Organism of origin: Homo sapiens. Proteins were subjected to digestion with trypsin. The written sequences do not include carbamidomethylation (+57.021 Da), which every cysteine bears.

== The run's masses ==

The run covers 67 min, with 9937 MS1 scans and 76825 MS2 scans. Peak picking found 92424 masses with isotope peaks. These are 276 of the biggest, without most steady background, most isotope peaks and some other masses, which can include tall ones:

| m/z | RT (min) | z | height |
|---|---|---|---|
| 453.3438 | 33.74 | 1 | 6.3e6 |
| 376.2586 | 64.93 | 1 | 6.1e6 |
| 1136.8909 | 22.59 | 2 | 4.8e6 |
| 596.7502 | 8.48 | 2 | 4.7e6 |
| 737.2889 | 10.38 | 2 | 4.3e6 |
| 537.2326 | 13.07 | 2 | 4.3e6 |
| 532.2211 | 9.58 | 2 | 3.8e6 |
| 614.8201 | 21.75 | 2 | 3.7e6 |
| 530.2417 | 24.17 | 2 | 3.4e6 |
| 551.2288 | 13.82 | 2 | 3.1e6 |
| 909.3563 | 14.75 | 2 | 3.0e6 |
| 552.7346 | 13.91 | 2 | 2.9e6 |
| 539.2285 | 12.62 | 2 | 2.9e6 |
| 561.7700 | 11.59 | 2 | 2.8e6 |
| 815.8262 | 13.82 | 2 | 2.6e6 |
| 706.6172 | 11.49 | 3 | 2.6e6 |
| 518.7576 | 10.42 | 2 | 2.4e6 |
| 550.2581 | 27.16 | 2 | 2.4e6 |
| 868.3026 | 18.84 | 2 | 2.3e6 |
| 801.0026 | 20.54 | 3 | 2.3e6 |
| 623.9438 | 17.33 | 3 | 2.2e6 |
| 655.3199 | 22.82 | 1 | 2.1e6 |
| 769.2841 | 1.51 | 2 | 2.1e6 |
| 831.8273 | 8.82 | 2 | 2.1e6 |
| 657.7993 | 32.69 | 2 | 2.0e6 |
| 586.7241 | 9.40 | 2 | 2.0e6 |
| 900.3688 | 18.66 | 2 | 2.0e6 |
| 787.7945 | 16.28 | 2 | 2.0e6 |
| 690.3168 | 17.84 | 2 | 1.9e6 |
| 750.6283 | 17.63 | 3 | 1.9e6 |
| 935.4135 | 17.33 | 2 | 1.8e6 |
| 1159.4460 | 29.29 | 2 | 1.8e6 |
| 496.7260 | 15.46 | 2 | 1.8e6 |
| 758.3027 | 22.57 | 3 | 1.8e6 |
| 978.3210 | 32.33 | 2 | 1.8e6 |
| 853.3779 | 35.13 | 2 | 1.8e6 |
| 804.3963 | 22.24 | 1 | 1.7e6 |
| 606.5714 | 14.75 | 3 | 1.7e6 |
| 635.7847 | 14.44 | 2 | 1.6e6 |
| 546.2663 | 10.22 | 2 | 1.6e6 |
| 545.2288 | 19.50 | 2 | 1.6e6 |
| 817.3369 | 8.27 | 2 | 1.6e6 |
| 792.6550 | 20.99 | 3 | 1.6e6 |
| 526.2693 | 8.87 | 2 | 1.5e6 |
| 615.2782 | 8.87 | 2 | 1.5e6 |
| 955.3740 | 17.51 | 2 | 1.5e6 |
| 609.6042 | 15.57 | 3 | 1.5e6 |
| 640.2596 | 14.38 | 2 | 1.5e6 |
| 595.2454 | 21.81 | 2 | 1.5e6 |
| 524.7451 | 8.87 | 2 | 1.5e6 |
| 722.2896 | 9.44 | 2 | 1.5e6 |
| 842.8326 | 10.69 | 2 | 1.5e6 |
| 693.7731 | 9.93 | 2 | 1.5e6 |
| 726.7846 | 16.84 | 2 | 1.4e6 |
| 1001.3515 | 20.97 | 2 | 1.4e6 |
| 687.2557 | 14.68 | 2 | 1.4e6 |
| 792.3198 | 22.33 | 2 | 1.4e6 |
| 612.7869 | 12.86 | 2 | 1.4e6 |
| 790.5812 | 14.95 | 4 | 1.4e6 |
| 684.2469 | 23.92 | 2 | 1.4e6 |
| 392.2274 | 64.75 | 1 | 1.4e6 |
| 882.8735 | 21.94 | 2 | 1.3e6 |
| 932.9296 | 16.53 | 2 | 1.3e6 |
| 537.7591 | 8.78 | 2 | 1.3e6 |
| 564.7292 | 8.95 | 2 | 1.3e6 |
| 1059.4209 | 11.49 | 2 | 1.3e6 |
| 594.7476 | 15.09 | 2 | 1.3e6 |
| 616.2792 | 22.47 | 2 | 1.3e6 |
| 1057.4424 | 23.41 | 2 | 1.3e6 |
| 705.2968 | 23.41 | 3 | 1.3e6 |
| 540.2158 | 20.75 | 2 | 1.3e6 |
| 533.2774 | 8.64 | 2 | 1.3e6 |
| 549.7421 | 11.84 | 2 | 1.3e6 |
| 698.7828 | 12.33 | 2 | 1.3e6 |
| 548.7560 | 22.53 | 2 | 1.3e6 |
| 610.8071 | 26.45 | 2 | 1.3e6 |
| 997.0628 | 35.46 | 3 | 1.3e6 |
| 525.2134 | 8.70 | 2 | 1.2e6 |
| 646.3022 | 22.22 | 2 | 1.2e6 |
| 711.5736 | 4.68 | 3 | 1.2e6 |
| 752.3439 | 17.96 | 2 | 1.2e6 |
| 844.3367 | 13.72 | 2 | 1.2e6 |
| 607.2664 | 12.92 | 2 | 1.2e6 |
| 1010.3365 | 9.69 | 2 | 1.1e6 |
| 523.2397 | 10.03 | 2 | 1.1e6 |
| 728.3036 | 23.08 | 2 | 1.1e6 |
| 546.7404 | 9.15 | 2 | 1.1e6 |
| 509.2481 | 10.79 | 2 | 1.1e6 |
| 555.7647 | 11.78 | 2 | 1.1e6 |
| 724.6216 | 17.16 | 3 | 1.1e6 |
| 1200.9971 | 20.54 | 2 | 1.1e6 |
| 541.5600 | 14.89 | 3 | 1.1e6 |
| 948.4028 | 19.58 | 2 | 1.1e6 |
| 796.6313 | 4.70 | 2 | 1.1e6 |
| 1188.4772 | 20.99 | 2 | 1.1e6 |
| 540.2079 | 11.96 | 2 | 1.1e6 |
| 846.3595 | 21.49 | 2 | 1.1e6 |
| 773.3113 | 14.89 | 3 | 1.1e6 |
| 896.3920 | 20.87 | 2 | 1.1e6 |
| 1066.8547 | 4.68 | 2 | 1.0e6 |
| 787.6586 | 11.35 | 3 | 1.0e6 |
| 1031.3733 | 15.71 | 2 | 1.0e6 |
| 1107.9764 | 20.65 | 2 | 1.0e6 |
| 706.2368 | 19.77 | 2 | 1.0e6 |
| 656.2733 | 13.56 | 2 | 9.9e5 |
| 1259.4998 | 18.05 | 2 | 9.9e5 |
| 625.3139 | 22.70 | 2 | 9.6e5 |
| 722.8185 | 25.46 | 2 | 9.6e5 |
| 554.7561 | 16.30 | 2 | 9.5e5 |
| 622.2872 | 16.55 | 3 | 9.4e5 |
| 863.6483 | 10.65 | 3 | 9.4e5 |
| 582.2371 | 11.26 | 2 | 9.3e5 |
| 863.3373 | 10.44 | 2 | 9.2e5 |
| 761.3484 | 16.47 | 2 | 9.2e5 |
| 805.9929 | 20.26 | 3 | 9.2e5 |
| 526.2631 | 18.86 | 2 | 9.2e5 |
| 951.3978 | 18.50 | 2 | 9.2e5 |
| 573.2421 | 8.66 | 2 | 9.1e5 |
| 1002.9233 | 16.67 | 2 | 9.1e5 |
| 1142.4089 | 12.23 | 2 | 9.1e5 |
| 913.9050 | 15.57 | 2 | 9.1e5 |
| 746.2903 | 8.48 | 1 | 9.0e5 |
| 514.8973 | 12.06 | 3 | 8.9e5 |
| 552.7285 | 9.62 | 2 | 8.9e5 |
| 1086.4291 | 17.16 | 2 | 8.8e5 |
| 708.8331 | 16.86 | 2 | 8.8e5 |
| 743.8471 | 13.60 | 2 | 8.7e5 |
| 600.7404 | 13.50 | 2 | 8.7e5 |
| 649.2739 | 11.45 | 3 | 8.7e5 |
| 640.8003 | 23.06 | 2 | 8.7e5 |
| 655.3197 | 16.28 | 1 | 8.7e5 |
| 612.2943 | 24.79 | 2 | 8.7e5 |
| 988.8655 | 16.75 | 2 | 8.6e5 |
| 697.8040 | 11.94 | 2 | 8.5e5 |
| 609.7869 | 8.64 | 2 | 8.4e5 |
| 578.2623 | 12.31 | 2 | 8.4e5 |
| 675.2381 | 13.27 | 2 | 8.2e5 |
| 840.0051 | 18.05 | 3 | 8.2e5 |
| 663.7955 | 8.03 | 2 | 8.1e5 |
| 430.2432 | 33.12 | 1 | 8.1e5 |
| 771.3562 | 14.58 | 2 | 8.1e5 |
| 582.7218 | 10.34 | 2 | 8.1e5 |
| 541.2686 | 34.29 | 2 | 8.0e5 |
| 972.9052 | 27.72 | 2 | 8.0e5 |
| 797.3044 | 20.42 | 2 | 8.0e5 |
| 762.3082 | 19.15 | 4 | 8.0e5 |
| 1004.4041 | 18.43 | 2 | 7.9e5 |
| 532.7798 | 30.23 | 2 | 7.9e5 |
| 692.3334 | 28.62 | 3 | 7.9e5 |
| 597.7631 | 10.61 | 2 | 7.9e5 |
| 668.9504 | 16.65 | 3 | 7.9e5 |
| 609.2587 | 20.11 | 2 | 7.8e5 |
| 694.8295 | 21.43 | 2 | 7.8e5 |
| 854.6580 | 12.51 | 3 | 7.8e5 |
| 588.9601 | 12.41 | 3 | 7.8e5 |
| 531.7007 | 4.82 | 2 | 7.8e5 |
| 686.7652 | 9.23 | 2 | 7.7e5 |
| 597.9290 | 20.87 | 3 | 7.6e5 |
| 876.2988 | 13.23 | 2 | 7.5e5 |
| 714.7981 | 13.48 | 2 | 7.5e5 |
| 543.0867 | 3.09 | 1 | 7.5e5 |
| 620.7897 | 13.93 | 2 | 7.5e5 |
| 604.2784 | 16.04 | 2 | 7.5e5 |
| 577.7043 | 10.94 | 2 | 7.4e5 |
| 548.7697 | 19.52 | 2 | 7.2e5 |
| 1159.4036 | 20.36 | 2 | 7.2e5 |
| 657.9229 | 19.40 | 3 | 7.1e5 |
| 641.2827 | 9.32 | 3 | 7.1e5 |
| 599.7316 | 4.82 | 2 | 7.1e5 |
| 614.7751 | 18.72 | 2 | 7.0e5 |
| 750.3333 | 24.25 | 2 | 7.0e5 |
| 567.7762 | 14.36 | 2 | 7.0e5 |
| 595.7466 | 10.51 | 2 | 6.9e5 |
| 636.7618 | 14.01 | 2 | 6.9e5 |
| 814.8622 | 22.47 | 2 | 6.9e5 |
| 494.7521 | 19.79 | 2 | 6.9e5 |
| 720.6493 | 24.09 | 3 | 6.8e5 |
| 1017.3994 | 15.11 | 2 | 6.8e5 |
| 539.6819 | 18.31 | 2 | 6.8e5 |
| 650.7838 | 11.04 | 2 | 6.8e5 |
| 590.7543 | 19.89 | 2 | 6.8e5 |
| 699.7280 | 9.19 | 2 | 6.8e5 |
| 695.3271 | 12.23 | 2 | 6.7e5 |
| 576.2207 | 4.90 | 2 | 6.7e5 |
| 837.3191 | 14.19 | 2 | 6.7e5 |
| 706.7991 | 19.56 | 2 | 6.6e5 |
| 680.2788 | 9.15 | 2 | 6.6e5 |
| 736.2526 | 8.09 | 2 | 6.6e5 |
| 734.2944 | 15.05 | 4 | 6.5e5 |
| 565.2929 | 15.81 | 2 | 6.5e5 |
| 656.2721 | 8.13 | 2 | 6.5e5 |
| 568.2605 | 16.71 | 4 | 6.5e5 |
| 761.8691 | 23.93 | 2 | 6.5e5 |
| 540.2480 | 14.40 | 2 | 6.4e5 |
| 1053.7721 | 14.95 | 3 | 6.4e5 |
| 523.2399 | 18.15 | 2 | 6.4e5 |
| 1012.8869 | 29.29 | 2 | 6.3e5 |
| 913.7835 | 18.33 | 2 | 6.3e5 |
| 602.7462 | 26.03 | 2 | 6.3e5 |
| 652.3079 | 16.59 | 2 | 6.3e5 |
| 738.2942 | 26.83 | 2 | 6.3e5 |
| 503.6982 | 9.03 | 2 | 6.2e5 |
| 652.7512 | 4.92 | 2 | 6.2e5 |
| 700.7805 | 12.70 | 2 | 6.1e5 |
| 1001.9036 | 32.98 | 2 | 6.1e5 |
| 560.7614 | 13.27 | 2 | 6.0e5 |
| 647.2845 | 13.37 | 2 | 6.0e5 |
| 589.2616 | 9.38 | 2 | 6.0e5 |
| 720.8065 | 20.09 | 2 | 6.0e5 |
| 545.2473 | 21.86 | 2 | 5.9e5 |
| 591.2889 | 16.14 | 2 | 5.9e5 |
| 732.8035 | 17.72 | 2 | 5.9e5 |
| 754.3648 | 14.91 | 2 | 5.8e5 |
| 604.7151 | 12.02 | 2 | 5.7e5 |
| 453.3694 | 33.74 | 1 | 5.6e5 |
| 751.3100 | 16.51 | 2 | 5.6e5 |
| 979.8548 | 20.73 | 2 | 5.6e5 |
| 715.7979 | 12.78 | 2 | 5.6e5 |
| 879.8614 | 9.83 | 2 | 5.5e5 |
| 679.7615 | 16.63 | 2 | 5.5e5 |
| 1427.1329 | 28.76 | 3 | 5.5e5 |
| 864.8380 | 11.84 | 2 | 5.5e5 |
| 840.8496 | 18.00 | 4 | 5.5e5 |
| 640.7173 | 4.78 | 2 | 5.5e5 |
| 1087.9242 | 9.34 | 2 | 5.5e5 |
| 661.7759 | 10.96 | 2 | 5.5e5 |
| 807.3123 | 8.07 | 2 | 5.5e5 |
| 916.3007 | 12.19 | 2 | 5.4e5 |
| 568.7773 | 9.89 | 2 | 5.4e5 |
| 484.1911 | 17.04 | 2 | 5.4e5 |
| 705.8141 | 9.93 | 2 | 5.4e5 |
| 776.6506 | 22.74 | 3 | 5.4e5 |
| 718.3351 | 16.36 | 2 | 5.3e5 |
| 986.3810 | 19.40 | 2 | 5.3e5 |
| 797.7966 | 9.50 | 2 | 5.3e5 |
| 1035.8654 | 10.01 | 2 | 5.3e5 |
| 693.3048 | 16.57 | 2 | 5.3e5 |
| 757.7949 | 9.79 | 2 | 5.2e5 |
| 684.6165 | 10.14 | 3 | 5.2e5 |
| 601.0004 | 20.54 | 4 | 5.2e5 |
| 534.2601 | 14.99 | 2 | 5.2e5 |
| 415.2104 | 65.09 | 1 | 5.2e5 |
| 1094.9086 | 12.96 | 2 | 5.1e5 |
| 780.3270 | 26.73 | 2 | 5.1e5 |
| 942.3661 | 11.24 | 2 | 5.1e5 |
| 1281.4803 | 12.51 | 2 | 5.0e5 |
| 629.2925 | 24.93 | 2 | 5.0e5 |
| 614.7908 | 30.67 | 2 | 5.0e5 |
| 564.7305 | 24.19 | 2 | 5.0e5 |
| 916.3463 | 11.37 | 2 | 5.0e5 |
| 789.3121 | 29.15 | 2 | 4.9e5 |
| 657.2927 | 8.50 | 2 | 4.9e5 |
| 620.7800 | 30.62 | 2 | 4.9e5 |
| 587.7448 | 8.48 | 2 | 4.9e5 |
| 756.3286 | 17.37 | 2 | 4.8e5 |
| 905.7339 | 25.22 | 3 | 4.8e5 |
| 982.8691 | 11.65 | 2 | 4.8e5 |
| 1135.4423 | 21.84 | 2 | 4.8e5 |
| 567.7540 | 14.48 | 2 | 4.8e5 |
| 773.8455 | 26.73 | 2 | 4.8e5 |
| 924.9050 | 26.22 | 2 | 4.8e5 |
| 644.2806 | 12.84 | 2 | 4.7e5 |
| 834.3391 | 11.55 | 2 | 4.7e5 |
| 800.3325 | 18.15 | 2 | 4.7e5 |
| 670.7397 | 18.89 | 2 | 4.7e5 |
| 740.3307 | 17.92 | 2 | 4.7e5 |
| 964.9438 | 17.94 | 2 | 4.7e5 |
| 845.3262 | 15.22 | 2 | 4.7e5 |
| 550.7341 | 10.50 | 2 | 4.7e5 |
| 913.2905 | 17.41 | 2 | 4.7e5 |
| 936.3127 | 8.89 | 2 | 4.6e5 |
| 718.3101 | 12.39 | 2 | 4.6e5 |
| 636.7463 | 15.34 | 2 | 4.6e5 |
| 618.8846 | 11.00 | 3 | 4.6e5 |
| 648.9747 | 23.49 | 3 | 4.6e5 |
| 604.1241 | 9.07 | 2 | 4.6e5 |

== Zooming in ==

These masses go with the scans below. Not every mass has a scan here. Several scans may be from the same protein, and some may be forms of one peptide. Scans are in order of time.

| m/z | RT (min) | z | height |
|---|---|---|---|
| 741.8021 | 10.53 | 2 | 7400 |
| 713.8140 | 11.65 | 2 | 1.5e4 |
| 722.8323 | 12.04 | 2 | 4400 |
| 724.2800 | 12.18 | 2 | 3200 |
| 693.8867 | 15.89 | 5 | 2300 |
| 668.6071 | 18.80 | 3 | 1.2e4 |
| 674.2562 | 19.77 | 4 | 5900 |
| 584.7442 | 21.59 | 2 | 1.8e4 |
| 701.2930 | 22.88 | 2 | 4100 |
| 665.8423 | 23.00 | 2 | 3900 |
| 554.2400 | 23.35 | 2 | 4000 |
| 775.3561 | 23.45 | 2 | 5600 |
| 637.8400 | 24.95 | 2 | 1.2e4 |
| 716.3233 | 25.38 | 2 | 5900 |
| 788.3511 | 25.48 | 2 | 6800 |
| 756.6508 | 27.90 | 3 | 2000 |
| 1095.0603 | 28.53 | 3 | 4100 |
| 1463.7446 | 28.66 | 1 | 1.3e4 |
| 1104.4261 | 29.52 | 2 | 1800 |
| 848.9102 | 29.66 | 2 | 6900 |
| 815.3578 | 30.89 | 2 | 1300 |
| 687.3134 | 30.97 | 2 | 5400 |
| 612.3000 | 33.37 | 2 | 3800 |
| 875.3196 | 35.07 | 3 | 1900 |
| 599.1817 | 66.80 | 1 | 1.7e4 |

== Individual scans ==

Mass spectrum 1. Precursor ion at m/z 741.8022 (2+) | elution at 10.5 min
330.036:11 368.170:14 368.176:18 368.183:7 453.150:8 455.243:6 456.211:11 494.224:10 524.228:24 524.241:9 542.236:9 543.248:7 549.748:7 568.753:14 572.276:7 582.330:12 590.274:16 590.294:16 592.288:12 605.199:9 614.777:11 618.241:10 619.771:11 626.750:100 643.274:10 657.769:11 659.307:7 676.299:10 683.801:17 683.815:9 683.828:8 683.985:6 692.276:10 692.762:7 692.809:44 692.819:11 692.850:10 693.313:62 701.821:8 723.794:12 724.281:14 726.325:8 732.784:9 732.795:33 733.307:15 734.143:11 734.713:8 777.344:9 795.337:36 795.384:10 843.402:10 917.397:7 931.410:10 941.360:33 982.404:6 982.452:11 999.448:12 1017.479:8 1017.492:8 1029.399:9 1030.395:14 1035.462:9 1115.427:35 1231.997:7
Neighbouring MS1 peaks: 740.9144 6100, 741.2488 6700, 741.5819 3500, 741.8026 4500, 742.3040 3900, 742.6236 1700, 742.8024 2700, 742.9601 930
Peak labels: 368.18 [b3]; 524.23 [b5-H2O]; 542.24 [b5]; 572.28 [y6-H2O]; 590.27 [y6]; 618.24 [y12-NH3++]; 626.75 [y12++]; 643.27 [y13-H3PO4++]; 659.31 [y7-H3PO4]; 692.28 [y13++]; 692.81 [precursor-H3PO4++]; 693.31 [precursor-H3PO4++ isotope]; 726.33 [b7]; 732.80 [precursor-H2O++]; 795.34 [b8-H3PO4]; 941.36 [y9]; 1115.43 [y11]
Call: VMHSSPSS[Phospho]PSSDGK
How sure: 0.85
Alternatives: something unlisted 0.15
Source protein: Oxysterol-binding protein 2 (OSBP2, Q969R2)

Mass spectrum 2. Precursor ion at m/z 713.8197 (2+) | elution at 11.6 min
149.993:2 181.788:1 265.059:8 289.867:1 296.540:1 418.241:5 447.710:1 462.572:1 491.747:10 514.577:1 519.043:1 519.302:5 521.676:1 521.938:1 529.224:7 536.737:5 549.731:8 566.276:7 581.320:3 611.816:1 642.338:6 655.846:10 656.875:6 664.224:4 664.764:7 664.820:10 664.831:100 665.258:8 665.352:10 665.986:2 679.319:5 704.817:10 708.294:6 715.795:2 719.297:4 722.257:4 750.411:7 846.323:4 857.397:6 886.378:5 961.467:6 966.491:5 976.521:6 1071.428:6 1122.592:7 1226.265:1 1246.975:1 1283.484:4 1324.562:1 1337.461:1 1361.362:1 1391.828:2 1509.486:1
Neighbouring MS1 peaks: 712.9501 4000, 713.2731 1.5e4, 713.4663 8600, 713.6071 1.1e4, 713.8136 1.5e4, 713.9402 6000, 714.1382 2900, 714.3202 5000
Peak labels: 418.24 [y4]; 581.32 [b5]; 664.83 [precursor-H3PO4++]; 679.32 [y6]; 704.82 [precursor-H2O++]; 846.32 [y7]; 1071.43 [y9]
Call: AQRPQS[Phospho]CTSVGR
How sure: 0.85
Alternatives: something unlisted 0.15
Source protein: G2 and S phase-expressed protein 1 (GTSE1, Q9NYZ3)

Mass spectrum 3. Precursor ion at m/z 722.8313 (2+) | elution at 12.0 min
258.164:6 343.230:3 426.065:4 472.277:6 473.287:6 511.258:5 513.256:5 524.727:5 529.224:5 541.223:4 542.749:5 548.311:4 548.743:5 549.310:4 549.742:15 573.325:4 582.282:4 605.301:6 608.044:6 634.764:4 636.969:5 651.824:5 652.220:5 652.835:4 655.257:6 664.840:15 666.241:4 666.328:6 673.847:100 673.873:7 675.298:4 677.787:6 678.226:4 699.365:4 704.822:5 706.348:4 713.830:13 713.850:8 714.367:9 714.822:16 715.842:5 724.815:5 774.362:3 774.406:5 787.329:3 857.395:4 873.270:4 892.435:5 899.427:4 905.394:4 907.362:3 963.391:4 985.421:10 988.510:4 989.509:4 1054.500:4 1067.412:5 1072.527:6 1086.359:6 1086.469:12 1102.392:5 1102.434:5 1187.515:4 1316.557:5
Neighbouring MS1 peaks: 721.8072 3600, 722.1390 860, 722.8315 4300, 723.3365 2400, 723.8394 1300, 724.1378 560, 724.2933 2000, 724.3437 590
Peak labels: 343.23 [y3]; 472.28 [y4]; 573.33 [y5]; 673.85 [precursor-H3PO4++]; 713.83 [precursor-H2O++]; 774.36 [b8-H3PO4]; 985.42 [y9]; 988.51 [y10-H3PO4]; 989.51 [y10-H3PO4 isotope]; 1086.47 [y10]; 1102.43 [b10]; 1187.52 [y11]; 1316.56 [y12]
Call: KETTSGTS[Phospho]TEPVK
How sure: 0.45
Alternatives: KETTS[Phospho]GTSTEPVK 0.30; KETTSGT[Phospho]STEPVK 0.15
The doubt is over which residue is modified.
Source protein: Cyclin-dependent kinase 12 (CDK12, Q9NYV4)

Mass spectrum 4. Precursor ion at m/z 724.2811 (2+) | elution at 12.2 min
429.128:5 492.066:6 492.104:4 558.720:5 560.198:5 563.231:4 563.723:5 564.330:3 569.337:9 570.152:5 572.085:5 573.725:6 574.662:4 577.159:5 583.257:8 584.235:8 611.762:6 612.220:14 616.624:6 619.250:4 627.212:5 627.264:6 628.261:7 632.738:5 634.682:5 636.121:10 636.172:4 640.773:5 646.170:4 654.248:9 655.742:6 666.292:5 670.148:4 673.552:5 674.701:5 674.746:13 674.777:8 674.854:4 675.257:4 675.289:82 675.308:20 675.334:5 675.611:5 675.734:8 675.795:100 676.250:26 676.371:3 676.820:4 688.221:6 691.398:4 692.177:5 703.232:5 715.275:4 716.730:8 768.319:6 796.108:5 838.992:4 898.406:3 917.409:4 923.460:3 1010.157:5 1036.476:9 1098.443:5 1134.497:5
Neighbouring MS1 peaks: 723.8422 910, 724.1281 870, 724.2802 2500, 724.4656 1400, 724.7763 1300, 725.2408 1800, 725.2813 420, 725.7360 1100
Peak labels: 429.13 [b4-H3PO4]; 558.72 [b10-H3PO4++]; 583.26 [y10++]; 640.77 [y11++]; 675.29 [precursor-H3PO4++]; 691.40 [y6]; 715.28 [precursor-H2O++]; 1036.48 [y9]
Call: S[Phospho]DEDDDKLSESK
How sure: 0.99
Source protein: Chromodomain-helicase-DNA-binding protein 1 (CHD1, O14646)

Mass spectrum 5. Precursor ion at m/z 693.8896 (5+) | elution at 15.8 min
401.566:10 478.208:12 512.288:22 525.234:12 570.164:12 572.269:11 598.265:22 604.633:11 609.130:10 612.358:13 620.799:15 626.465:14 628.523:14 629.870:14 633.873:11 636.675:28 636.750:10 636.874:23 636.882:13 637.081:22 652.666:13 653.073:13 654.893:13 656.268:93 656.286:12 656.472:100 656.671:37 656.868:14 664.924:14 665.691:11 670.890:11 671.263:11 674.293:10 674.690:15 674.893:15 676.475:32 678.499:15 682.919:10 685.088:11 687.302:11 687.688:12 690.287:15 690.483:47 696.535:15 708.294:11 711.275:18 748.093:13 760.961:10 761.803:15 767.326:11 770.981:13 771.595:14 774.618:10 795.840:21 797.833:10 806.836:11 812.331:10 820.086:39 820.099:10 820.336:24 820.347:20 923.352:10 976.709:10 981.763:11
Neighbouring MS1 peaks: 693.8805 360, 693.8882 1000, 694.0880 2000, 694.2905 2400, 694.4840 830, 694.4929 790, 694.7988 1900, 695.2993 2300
Peak labels: none made
Call: unknown

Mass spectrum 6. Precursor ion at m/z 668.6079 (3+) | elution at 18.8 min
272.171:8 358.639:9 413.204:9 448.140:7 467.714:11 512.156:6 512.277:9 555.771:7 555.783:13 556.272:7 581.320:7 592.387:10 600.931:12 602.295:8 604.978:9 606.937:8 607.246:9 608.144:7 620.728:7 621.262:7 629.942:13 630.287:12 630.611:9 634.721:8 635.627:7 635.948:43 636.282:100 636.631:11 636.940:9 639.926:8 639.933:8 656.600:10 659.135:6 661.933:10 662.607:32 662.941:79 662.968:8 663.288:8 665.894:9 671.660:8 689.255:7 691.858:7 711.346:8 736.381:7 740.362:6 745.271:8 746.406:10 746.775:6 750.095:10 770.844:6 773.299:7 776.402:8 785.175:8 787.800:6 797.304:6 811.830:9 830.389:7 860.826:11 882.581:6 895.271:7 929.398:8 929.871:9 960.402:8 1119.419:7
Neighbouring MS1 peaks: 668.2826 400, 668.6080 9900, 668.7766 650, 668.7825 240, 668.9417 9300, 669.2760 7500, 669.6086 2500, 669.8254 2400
Peak labels: 448.14 [b7++]; 512.28 [y4]; 634.72 [b10++]; 635.95 [precursor-H3PO4+++]; 662.61 [precursor-H2O+++]; 662.94 [precursor-NH3+++]; 711.35 [y12-H3PO4++]; 736.38 [y6]; 746.78 [b12++]; 787.80 [b13-NH3++]; 797.30 [b7-H3PO4]; 811.83 [b14-H3PO4++]; 860.83 [b14++]; 895.27 [b7]
Call: S[Phospho]PYGSRS[Phospho]PFEHSVEHK
How sure: 0.60
Alternatives: S[Phospho]PYGS[Phospho]RSPFEHSVEHK 0.15; S[Phospho]PY[Phospho]GSRSPFEHSVEHK 0.10; something unlisted 0.15
The doubt is over which residue is modified.
Source protein: Chromodomain-helicase-DNA-binding protein 1 (CHD1, O14646)

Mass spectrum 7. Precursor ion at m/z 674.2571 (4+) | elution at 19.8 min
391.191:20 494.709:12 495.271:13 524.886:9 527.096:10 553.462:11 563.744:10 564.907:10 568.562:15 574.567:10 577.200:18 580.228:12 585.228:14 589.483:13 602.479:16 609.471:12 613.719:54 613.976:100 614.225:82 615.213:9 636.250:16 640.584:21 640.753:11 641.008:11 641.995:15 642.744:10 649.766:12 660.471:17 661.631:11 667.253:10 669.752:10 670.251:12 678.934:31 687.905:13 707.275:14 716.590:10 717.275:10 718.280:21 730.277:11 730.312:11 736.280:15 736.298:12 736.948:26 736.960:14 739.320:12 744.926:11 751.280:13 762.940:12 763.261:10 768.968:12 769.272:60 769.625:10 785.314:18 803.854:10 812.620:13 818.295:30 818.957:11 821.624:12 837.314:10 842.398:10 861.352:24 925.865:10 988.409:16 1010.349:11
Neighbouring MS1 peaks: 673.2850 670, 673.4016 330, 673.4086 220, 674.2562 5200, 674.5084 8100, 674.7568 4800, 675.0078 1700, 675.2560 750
Peak labels: 391.19 [y3]; 494.71 [y9++]; 574.57 [y16+++]; 642.00 [y23++++]; 649.77 [precursor-H3PO4++++]; 669.75 [precursor-H2O++++]; 730.31 [y14-H2O++]; 736.28 [b14-H3PO4++]; 739.32 [y14++]; 861.35 [y16++]; 925.87 [y17++]; 988.41 [y9]
Call: ELFGDDS[Phospho]EDEGASHHSGSDNHSER
How sure: 0.85
Alternatives: ELFGDDSEDEGAS[Phospho]HHSGSDNHSER 0.05
The doubt is over which residue is modified.
Source protein: RNA polymerase-associated protein LEO1 (LEO1, Q8WVC0)

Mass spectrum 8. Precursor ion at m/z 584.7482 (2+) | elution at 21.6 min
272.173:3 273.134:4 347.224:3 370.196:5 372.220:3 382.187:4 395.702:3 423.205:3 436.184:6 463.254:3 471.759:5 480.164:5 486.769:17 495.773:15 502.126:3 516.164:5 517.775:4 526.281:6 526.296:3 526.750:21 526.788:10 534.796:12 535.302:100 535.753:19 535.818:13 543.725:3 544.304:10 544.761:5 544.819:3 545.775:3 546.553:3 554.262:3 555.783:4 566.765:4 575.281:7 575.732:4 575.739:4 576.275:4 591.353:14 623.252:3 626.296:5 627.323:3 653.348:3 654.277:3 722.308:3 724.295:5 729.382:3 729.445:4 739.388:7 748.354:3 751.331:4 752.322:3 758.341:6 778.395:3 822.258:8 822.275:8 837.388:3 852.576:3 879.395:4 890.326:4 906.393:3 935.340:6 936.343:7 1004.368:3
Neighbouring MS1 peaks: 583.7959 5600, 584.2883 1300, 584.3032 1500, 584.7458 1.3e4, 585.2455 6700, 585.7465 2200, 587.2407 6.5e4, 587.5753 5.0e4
Peak labels: 347.22 [y3]; 480.16 [b4-H3PO4]; 535.75 [precursor-H3PO4++]; 575.74 [precursor-H2O++]; 591.35 [y5]; 724.30 [b6-H3PO4]; 758.34 [y6]; 822.26 [b6]; 935.34 [b7]; 1004.37 [b8-H2O]
Call: RSS[Phospho]S[Phospho]PFLSK
How sure: 0.45
Alternatives: RS[Phospho]SS[Phospho]PFLSK 0.45
The doubt is over which residue is modified.
Source protein: Cyclin-dependent kinase 12 (CDK12, Q9NYV4)

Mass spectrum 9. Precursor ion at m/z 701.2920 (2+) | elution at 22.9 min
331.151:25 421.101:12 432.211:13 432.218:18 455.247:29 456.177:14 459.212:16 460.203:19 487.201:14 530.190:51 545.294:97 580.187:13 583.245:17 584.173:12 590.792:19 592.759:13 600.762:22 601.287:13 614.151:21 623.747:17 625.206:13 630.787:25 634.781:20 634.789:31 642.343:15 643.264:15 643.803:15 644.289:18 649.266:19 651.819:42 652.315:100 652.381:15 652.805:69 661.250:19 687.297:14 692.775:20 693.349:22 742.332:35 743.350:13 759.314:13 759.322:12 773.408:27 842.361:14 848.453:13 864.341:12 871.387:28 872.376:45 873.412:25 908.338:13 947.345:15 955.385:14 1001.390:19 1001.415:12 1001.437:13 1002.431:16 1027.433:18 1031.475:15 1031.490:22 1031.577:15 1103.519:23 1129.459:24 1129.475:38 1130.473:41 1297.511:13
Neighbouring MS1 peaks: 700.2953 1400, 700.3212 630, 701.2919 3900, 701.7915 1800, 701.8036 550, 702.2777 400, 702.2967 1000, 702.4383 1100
Peak labels: 432.21 [y4-H3PO4]; 487.20 [int EEEV]; 530.19 [y4]; 545.29 [y5-H3PO4]; 600.76 [y10++]; 643.26 [y5]; 652.32 [precursor-H3PO4++]; 692.78 [precursor-NH3++]; 742.33 [y6]; 759.31 [b7]; 773.41 [y7-H3PO4]; 871.39 [y7]; 1031.49 [y9-H3PO4]; 1129.46 [y9]
Call: NSAEEEVLSS[Phospho]EK
How sure: 0.60
Alternatives: NSAEEEVLS[Phospho]SEK 0.35
The doubt is over which residue is modified.
Source protein: PHD finger protein 14 (PHF14, O94880)

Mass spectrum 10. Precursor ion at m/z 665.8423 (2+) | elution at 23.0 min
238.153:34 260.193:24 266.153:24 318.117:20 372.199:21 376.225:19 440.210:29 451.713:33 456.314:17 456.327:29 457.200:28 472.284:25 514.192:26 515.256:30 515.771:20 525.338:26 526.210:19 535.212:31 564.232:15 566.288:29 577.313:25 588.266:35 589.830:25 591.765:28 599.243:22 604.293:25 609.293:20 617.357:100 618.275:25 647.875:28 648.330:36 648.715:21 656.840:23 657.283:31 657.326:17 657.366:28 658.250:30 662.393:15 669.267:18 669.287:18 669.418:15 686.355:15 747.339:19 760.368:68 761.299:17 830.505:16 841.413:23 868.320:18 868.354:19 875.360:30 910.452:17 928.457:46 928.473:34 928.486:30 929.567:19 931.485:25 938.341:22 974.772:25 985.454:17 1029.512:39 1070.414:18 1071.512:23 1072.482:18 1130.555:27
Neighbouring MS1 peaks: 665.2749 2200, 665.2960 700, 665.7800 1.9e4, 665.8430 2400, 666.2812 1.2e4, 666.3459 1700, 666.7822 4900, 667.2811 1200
Peak labels: 260.19 [y2]; 456.31 [y4]; 515.26 [y9++]; 525.34 [y5-H3PO4]; 609.29 [y11++]; 657.33 [precursor-NH3++]; 662.39 [y6-H3PO4]; 669.27 [int PAHS[Phospho]PV]; 760.37 [y6]; 875.36 [b8]; 910.45 [y8-H2O]; 928.46 [y8]; 1029.51 [y9]; 1130.56 [y10]
Call: LSTTPAHS[Phospho]PVLK
How sure: 0.99
Source protein: Angiomotin-like protein 1 (AMOTL1, Q8IY63)

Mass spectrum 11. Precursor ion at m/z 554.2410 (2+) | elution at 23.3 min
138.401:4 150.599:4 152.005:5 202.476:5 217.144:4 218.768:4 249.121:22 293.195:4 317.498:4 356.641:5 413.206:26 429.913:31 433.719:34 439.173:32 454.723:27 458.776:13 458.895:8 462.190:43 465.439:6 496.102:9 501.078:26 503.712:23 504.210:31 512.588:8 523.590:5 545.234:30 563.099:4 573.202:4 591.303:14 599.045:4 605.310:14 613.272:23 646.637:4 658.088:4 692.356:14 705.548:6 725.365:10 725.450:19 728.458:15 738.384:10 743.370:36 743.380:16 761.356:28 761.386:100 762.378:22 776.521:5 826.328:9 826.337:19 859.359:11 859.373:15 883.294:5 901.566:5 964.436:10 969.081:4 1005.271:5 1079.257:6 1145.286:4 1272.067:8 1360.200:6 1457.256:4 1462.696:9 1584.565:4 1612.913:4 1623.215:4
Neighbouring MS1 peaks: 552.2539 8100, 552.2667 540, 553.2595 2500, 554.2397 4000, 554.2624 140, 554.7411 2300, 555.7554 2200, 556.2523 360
Peak labels: 249.12 [b2]; 454.72 [y8-H3PO4++]; 503.71 [y8++]; 545.23 [precursor-H2O++]; 692.36 [y6]; 761.39 [y7-H3PO4]; 859.36 [y7]
Call: TFS[Phospho]STESLR
How sure: 0.85
Alternatives: something unlisted 0.15
Source protein: Golgin subfamily A member 2 (GOLGA2, Q08379)

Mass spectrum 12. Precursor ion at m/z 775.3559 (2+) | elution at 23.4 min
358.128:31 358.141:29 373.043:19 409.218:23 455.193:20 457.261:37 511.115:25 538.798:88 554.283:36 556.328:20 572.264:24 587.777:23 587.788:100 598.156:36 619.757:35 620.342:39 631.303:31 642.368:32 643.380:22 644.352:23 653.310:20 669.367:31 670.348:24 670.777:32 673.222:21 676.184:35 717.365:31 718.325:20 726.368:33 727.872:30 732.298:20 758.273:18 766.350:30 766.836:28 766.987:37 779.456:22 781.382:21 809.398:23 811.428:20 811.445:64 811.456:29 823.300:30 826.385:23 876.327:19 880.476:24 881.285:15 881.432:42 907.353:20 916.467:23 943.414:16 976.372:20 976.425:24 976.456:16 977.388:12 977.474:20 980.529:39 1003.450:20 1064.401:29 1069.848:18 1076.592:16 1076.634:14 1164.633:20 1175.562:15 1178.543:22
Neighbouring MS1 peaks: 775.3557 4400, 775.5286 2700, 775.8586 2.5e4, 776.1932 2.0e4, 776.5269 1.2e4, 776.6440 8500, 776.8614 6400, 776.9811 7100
Peak labels: 358.14 [b4-H2O]; 455.19 [b5-H2O]; 538.80 [y11-H3PO4++]; 556.33 [y5]; 572.26 [b6]; 587.79 [y11++]; 631.30 [y12++]; 718.33 [y14++]; 726.37 [precursor-H3PO4++]; 766.35 [precursor-H2O++]; 766.84 [precursor-NH3++]; 811.45 [y8]; 880.48 [y9-H3PO4]; 907.35 [b9]; 976.37 [b10-H2O]; 1076.59 [y11-H3PO4]
Call: NSSSPVS[Phospho]PASVPGQR
How sure: 0.99
Source protein: Probable E3 ubiquitin-protein ligase IRF2BPL (IRF2BPL, Q9H1B7)

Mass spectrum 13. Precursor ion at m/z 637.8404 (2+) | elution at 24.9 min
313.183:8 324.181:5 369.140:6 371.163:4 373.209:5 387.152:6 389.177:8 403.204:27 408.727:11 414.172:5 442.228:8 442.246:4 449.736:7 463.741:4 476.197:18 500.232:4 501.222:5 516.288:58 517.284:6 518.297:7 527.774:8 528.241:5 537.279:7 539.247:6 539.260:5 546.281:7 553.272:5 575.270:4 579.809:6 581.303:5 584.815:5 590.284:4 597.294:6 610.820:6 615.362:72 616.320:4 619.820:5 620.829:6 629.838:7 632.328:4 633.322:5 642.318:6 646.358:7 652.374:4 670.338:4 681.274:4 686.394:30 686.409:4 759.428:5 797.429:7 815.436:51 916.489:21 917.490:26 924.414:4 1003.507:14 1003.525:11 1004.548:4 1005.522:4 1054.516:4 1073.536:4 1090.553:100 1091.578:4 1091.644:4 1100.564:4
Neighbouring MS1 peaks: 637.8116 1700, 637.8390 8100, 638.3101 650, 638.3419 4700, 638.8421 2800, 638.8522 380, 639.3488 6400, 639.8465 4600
Peak labels: 403.20 [y3]; 442.23 [b5-H2O]; 449.74 [y8-H2O++]; 516.29 [y4]; 615.36 [y5]; 642.32 [b7-H2O]; 686.39 [y6]; 797.43 [y7-H2O]; 815.44 [y7]; 916.49 [y8]; 1003.53 [y9]; 1073.54 [y10-NH3]; 1090.55 [y10]; 1100.56 [b11]
Call: AISSTEAVLNNR
How sure: 0.99
Source protein: RNA-binding protein 26 (RBM26, Q5T8P6) (or a close relative)

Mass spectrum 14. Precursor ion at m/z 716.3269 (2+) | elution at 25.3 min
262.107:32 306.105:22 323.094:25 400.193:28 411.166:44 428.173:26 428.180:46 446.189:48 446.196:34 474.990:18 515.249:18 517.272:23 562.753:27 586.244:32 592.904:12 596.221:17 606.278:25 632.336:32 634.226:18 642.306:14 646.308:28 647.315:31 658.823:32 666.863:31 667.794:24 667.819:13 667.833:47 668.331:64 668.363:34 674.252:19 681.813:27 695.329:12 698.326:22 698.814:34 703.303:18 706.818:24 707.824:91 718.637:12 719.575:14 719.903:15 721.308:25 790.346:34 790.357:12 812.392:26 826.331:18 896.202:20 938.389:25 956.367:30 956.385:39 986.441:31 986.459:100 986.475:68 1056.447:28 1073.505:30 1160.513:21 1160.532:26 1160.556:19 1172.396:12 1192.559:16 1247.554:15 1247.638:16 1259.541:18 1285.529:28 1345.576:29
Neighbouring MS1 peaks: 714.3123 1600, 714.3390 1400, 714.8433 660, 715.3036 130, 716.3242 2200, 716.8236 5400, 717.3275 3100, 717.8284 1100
Peak labels: 428.18 [b5-H2O]; 446.19 [b5]; 642.31 [b7]; 667.79 [y12++]; 695.33 [b8-H2O]; 707.82 [precursor-NH3++]; 790.35 [y6]; 956.39 [b9]; 986.46 [y8]; 1056.45 [y9-NH3]; 1073.51 [y9]; 1160.53 [y10]; 1247.55 [y11]; 1285.53 [b12]
Call: PSSSSPVAY[Phospho]VETK
How sure: 0.98
Source protein: Ubiquitin carboxyl-terminal hydrolase 10 (USP10, Q14694)

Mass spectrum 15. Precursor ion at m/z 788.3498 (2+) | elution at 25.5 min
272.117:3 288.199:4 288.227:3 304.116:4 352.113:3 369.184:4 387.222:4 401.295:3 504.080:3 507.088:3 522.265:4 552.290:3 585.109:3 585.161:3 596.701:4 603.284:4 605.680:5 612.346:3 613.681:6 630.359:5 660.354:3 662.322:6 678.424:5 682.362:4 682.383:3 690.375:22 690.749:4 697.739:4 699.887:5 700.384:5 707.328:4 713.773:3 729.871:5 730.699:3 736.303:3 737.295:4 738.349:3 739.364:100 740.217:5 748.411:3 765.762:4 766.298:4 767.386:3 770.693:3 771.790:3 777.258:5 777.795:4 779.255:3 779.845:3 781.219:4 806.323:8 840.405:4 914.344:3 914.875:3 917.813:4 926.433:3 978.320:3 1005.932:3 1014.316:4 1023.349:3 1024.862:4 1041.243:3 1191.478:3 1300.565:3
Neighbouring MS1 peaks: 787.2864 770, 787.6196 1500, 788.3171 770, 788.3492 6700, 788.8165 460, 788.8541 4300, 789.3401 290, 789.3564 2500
Peak labels: 288.20 [y2]; 369.18 [b3-NH3]; 552.29 [b5-H3PO4]; 737.30 [b6]; 739.36 [precursor-H3PO4++]; 779.85 [precursor-NH3++]; 806.32 [b7-H3PO4]; 926.43 [y8]
Call: TRQPS[Phospho]SS[Phospho]PSSIIR
How sure: 0.45
Alternatives: T[Phospho]RQPSSS[Phospho]PSSIIR 0.20; TRQPS[Phospho]SSPS[Phospho]SIIR 0.05; TRQPS[Phospho]SSPSS[Phospho]IIR 0.05; something unlisted 0.25
The doubt is over which residue is modified.
Source protein: Protein FAM117B (FAM117B, Q6P1L5), if the peptide is right

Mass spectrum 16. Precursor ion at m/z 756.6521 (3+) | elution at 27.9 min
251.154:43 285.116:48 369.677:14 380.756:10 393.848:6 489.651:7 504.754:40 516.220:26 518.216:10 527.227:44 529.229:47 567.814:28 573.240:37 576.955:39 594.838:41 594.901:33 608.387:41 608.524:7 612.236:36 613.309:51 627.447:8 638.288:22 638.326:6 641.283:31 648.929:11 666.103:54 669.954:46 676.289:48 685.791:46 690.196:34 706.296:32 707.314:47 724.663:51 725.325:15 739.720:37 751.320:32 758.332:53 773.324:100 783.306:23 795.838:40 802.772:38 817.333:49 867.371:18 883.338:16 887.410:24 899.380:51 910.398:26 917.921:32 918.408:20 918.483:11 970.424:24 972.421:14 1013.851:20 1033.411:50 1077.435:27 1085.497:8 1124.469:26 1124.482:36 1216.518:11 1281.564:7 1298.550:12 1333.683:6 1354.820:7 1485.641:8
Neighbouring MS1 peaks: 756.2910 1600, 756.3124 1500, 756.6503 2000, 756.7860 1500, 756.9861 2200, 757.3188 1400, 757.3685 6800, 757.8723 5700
Peak labels: 518.22 [b10-H2O++]; 527.23 [b10++]; 529.23 [y10++]; 638.29 [y6]; 676.29 [b14-H2O++]; 706.30 [b7-NH3]; 773.32 [y15++]; 899.38 [y8]; 970.42 [y9]; 1124.48 [b11]; 1298.55 [b13]
Call: KSSS[Phospho]GPVWSGASSACTS[Phospho]PAVGK
How sure: 0.25
Alternatives: KS[Phospho]SSGPVWSGASSACTS[Phospho]PAVGK 0.20; KSS[Phospho]SGPVWSGASSACTS[Phospho]PAVGK 0.20; KSSSGPVWS[Phospho]GASSACTS[Phospho]PAVGK 0.15; something unlisted 0.20
The doubt is over which residue is modified.
Source protein: G2 and S phase-expressed protein 1 (GTSE1, Q9NYZ3)

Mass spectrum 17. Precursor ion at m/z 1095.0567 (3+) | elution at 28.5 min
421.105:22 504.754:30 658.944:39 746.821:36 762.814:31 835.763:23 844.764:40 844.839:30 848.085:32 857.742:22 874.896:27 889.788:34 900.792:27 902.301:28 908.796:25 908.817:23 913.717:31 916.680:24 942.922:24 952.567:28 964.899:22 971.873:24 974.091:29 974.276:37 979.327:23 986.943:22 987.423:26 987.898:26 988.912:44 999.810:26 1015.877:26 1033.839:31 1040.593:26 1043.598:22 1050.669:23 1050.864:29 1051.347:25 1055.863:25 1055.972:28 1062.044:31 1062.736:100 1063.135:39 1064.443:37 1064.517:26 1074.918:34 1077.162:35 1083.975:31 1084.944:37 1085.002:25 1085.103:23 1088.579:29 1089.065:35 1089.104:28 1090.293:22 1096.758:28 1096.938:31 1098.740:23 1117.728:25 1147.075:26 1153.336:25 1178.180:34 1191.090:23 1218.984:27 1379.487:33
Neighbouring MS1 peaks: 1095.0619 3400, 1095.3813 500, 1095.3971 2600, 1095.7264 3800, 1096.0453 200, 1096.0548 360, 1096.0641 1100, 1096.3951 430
Peak labels: none made
Call: none found

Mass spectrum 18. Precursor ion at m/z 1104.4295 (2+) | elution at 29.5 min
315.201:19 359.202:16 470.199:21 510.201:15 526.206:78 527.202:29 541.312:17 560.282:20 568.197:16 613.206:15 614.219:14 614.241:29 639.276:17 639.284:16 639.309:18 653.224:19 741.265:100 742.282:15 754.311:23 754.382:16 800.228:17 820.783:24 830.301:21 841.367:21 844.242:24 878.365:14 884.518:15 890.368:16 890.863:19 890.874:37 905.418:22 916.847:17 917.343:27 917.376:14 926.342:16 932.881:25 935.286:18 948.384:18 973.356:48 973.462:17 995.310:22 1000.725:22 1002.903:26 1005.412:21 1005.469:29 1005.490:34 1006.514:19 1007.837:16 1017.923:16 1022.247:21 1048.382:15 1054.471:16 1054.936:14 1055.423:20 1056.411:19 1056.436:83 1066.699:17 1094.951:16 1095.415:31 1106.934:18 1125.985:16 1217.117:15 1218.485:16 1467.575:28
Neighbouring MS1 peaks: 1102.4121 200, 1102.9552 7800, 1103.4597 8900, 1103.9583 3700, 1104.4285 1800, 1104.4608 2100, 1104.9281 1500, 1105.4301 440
Peak labels: 359.20 [y3]; 526.21 [y4]; 541.31 [y5-H3PO4]; 613.21 [b6]; 639.28 [y5]; 741.27 [b8]; 754.31 [y6]; 841.37 [y16-H3PO4++]; 890.37 [y16++]; 890.86 [y16++ isotope]; 917.38 [y7]; 973.36 [b10-H2O]; 1048.38 [b11]; 1055.42 [precursor-H3PO4++]; 1095.42 [precursor-H2O++]; 1467.58 [y12]
Call: [Gln->pyro-Glu]-QDDSPSGASYGQDYDLS[Phospho]PSR
How sure: 0.85
Alternatives: [Gln->pyro-Glu]-QDDSPSGASYGQDYDLSPS[Phospho]R 0.05
The doubt is over which residue is modified.
Source protein: Cyclin-dependent kinase 12 (CDK12, Q9NYV4)

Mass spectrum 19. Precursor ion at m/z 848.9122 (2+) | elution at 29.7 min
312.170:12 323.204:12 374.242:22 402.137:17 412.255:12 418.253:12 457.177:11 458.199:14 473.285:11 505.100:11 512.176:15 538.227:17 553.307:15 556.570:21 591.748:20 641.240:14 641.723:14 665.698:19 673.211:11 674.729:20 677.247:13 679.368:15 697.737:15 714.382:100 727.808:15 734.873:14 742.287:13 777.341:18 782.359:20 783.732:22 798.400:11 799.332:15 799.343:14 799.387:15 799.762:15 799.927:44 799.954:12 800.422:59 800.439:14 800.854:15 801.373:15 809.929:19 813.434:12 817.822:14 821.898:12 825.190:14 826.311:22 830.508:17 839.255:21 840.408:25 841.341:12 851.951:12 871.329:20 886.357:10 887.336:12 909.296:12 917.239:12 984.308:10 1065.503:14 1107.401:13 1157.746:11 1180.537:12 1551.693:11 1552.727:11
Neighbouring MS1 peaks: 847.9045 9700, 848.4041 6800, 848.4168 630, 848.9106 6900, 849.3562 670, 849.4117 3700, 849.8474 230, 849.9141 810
Peak labels: 374.24 [y3]; 641.24 [b5]; 742.29 [b6]; 798.40 [y13++]; 799.93 [precursor-H3PO4++]; 800.42 [precursor-H3PO4++ isotope]; 840.41 [precursor-NH3++]; 871.33 [b7]
Call: TES[Phospho]RSTEPELIQVK
How sure: 0.30
Alternatives: TESRS[Phospho]TEPELIQVK 0.25; TESRST[Phospho]EPELIQVK 0.15; T[Phospho]ESRSTEPELIQVK 0.15
The doubt is over which residue is modified.
Source protein: Neutral amino acid transporter B(0) (SLC1A5, Q15758)

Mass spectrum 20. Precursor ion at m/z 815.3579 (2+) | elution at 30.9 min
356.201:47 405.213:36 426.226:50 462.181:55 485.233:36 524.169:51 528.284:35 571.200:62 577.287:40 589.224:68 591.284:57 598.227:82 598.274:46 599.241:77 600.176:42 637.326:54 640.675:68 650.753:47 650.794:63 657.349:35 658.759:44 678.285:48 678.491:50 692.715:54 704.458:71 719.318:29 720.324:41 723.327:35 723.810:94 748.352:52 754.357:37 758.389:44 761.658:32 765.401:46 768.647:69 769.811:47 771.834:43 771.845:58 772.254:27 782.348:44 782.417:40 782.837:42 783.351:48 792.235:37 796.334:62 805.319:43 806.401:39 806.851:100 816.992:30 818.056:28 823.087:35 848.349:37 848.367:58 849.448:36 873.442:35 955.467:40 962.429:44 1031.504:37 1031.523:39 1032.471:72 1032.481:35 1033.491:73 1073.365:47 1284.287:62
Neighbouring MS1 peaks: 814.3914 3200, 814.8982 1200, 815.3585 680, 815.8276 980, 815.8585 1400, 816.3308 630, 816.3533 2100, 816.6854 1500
Peak labels: 598.23 [b5]; 719.32 [y6]; 723.33 [y12++]; 754.36 [a7]; 771.85 [y13++]; 782.35 [b7]; 806.85 [precursor-NH3++]; 848.37 [y7]; 1032.48 [y9]
Call: SPGLY[Phospho]AIEEGEQEK
How sure: 0.55
Alternatives: S[Phospho]PGLYAIEEGEQEK 0.35
The doubt is over which residue is modified.
Source protein: Nuclear exosome regulator NRDE2 (NRDE2, Q9H7Z3)

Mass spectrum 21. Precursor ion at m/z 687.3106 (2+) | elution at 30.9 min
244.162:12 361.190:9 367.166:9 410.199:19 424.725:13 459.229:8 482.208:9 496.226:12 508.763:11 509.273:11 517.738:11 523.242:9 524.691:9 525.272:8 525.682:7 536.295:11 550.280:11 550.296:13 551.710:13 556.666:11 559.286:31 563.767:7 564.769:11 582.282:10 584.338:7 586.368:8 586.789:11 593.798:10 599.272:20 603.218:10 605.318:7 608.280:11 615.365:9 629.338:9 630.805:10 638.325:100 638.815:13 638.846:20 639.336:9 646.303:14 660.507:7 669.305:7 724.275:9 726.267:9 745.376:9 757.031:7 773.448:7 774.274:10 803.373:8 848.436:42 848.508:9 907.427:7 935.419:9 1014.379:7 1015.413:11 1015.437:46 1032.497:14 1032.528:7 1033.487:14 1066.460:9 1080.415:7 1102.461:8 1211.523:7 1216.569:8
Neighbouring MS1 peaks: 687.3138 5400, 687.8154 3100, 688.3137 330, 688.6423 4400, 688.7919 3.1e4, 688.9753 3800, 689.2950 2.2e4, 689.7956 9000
Peak labels: 424.73 [y8++]; 459.23 [y9-H3PO4++]; 508.76 [y10-H3PO4++]; 525.27 [b6-H3PO4]; 559.29 [y11-H3PO4++]; 599.27 [y11-H2O++]; 608.28 [y11++]; 638.33 [precursor-H3PO4++]; 848.44 [y8]; 1015.44 [y9]
Call: ASTVS[Phospho]PGGYMVPK
How sure: 0.99
Source protein: Transcription factor Gibbin (AHDC1, Q5TGY3)

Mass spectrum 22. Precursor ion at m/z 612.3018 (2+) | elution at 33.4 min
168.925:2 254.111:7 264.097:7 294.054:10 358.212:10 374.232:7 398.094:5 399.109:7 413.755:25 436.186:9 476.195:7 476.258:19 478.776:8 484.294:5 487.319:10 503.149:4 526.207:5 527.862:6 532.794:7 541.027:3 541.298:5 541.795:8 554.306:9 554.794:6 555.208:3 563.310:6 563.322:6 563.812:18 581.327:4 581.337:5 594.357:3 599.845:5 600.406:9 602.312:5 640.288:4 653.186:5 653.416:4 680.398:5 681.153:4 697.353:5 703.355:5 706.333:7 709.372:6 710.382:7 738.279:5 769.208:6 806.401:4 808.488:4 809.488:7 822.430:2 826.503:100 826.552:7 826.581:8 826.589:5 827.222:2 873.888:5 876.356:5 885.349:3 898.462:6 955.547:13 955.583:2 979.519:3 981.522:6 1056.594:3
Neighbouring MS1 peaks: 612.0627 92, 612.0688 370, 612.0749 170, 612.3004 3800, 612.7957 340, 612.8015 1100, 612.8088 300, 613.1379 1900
Peak labels: 398.09 [b3]; 413.76 [y7++]; 487.32 [y4]; 526.21 [b5-H3PO4]; 563.31 [precursor-H3PO4++]; 581.33 [int PELIQ]; 600.41 [y5]; 680.40 [int PELIQV]; 808.49 [y7-H2O]; 809.49 [y7-NH3]; 826.50 [y7]; 955.55 [y8]; 979.52 [b9-H3PO4]; 1056.59 [y9]
Call: S[Phospho]TEPELIQVK
How sure: 0.95
Source protein: Neutral amino acid transporter B(0) (SLC1A5, Q15758)

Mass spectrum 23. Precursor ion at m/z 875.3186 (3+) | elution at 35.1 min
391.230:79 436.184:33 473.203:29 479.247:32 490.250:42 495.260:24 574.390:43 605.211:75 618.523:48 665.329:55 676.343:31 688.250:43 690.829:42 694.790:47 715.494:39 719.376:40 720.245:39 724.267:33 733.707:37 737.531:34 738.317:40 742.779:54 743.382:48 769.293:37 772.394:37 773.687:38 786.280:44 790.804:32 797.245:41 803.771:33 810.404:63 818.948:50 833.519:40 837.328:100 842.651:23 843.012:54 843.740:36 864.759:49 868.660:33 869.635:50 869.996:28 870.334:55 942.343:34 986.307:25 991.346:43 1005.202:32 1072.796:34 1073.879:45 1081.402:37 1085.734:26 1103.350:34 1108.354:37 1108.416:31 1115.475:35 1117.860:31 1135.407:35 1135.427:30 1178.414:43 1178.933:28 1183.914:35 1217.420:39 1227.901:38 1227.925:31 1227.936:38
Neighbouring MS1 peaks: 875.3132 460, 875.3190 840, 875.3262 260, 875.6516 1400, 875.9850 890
Peak labels: 391.23 [y3]; 605.21 [b11-H3PO4++]; 742.78 [y12++]; 842.65 [precursor-H3PO4+++]; 869.64 [precursor-NH3+++]; 1073.88 [y17++]; 1108.35 [b19-H2O++]; 1115.48 [y9]; 1178.41 [y20-H3PO4++]; 1183.91 [y19++]
Call: AVSGYQS[Phospho]HDDS[Phospho]SDNSECSFPFK
How sure: 0.10
Alternatives: AVSGYQSHDDS[Phospho]SDNSECS[Phospho]FPFK 0.10; AVSGYQSHDDSS[Phospho]DNSECS[Phospho]FPFK 0.10; AVSGY[Phospho]QS[Phospho]HDDSSDNSECSFPFK 0.05; something unlisted 0.65
The doubt is over which residue is modified.
Source protein: Zinc finger MYM-type protein 2 (ZMYM2, Q9UBW7), if the peptide is right

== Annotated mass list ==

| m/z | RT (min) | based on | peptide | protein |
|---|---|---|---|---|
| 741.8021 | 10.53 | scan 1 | VMHSSPSS[Phospho]PSSDGK | OSBP2 |
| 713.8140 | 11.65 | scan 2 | AQRPQS[Phospho]CTSVGR | GTSE1 |
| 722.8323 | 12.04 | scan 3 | KETTSGTS[Phospho]TEPVK (site uncertain) | CDK12 |
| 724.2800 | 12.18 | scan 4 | S[Phospho]DEDDDKLSESK | CHD1 |
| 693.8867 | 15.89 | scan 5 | unassigned | - |
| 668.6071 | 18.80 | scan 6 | S[Phospho]PYGSRS[Phospho]PFEHSVEHK (site uncertain) | CHD1 |
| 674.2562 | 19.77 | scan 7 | ELFGDDS[Phospho]EDEGASHHSGSDNHSER (site uncertain) | LEO1 |
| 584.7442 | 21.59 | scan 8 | RSS[Phospho]S[Phospho]PFLSK (site uncertain) | CDK12 |
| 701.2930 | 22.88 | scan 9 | NSAEEEVLSS[Phospho]EK (site uncertain) | PHF14 |
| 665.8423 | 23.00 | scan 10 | LSTTPAHS[Phospho]PVLK | AMOTL1 |
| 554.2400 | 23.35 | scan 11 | TFS[Phospho]STESLR | GOLGA2 |
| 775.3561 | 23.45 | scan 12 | NSSSPVS[Phospho]PASVPGQR | IRF2BPL |
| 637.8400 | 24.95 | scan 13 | AISSTEAVLNNR | RBM26 (or a close relative) |
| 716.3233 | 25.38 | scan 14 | PSSSSPVAY[Phospho]VETK | USP10 |
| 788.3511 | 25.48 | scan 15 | TRQPS[Phospho]SS[Phospho]PSSIIR (only a guess) | FAM117B, if the peptide is right |
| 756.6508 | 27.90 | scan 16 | KSSS[Phospho]GPVWSGASSACTS[Phospho]PAVGK (site uncertain) | GTSE1 |
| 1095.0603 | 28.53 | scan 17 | unassigned | - |
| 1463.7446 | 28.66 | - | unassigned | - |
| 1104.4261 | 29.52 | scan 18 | [Gln->pyro-Glu]-QDDSPSGASYGQDYDLS[Phospho]PSR (site uncertain) | CDK12 |
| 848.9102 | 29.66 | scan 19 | TES[Phospho]RSTEPELIQVK (site uncertain) | SLC1A5 |
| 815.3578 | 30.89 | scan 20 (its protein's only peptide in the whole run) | SPGLY[Phospho]AIEEGEQEK (site uncertain) | NRDE2 (rests on one peptide) |
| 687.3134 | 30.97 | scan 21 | ASTVS[Phospho]PGGYMVPK | AHDC1 |
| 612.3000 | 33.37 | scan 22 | S[Phospho]TEPELIQVK | SLC1A5 |
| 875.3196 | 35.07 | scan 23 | AVSGYQS[Phospho]HDDS[Phospho]SDNSECSFPFK (only a guess) | ZMYM2, if the peptide is right |
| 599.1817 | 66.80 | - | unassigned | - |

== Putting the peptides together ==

- Scans 2 and 16: 2 peptides of G2 and S phase-expressed protein 1 (GTSE1, Q9NYZ3). These scans cover residues 329-350 and 491-502 of its 739 residues.
- Scans 3, 8 and 18: 3 peptides of Cyclin-dependent kinase 12 (CDK12, Q9NYV4). These scans cover residues 233-252, 331-339 and 1068-1080 of its 1490 residues.
- Scans 4 and 6: 2 peptides of Chromodomain-helicase-DNA-binding protein 1 (CHD1, O14646). These scans cover residues 1363-1374 and 1683-1698 of its 1710 residues.
- Scans 19 and 22: 2 peptides of Neutral amino acid transporter B(0) (SLC1A5, Q15758). These scans cover residues 489-502 of its 541 residues.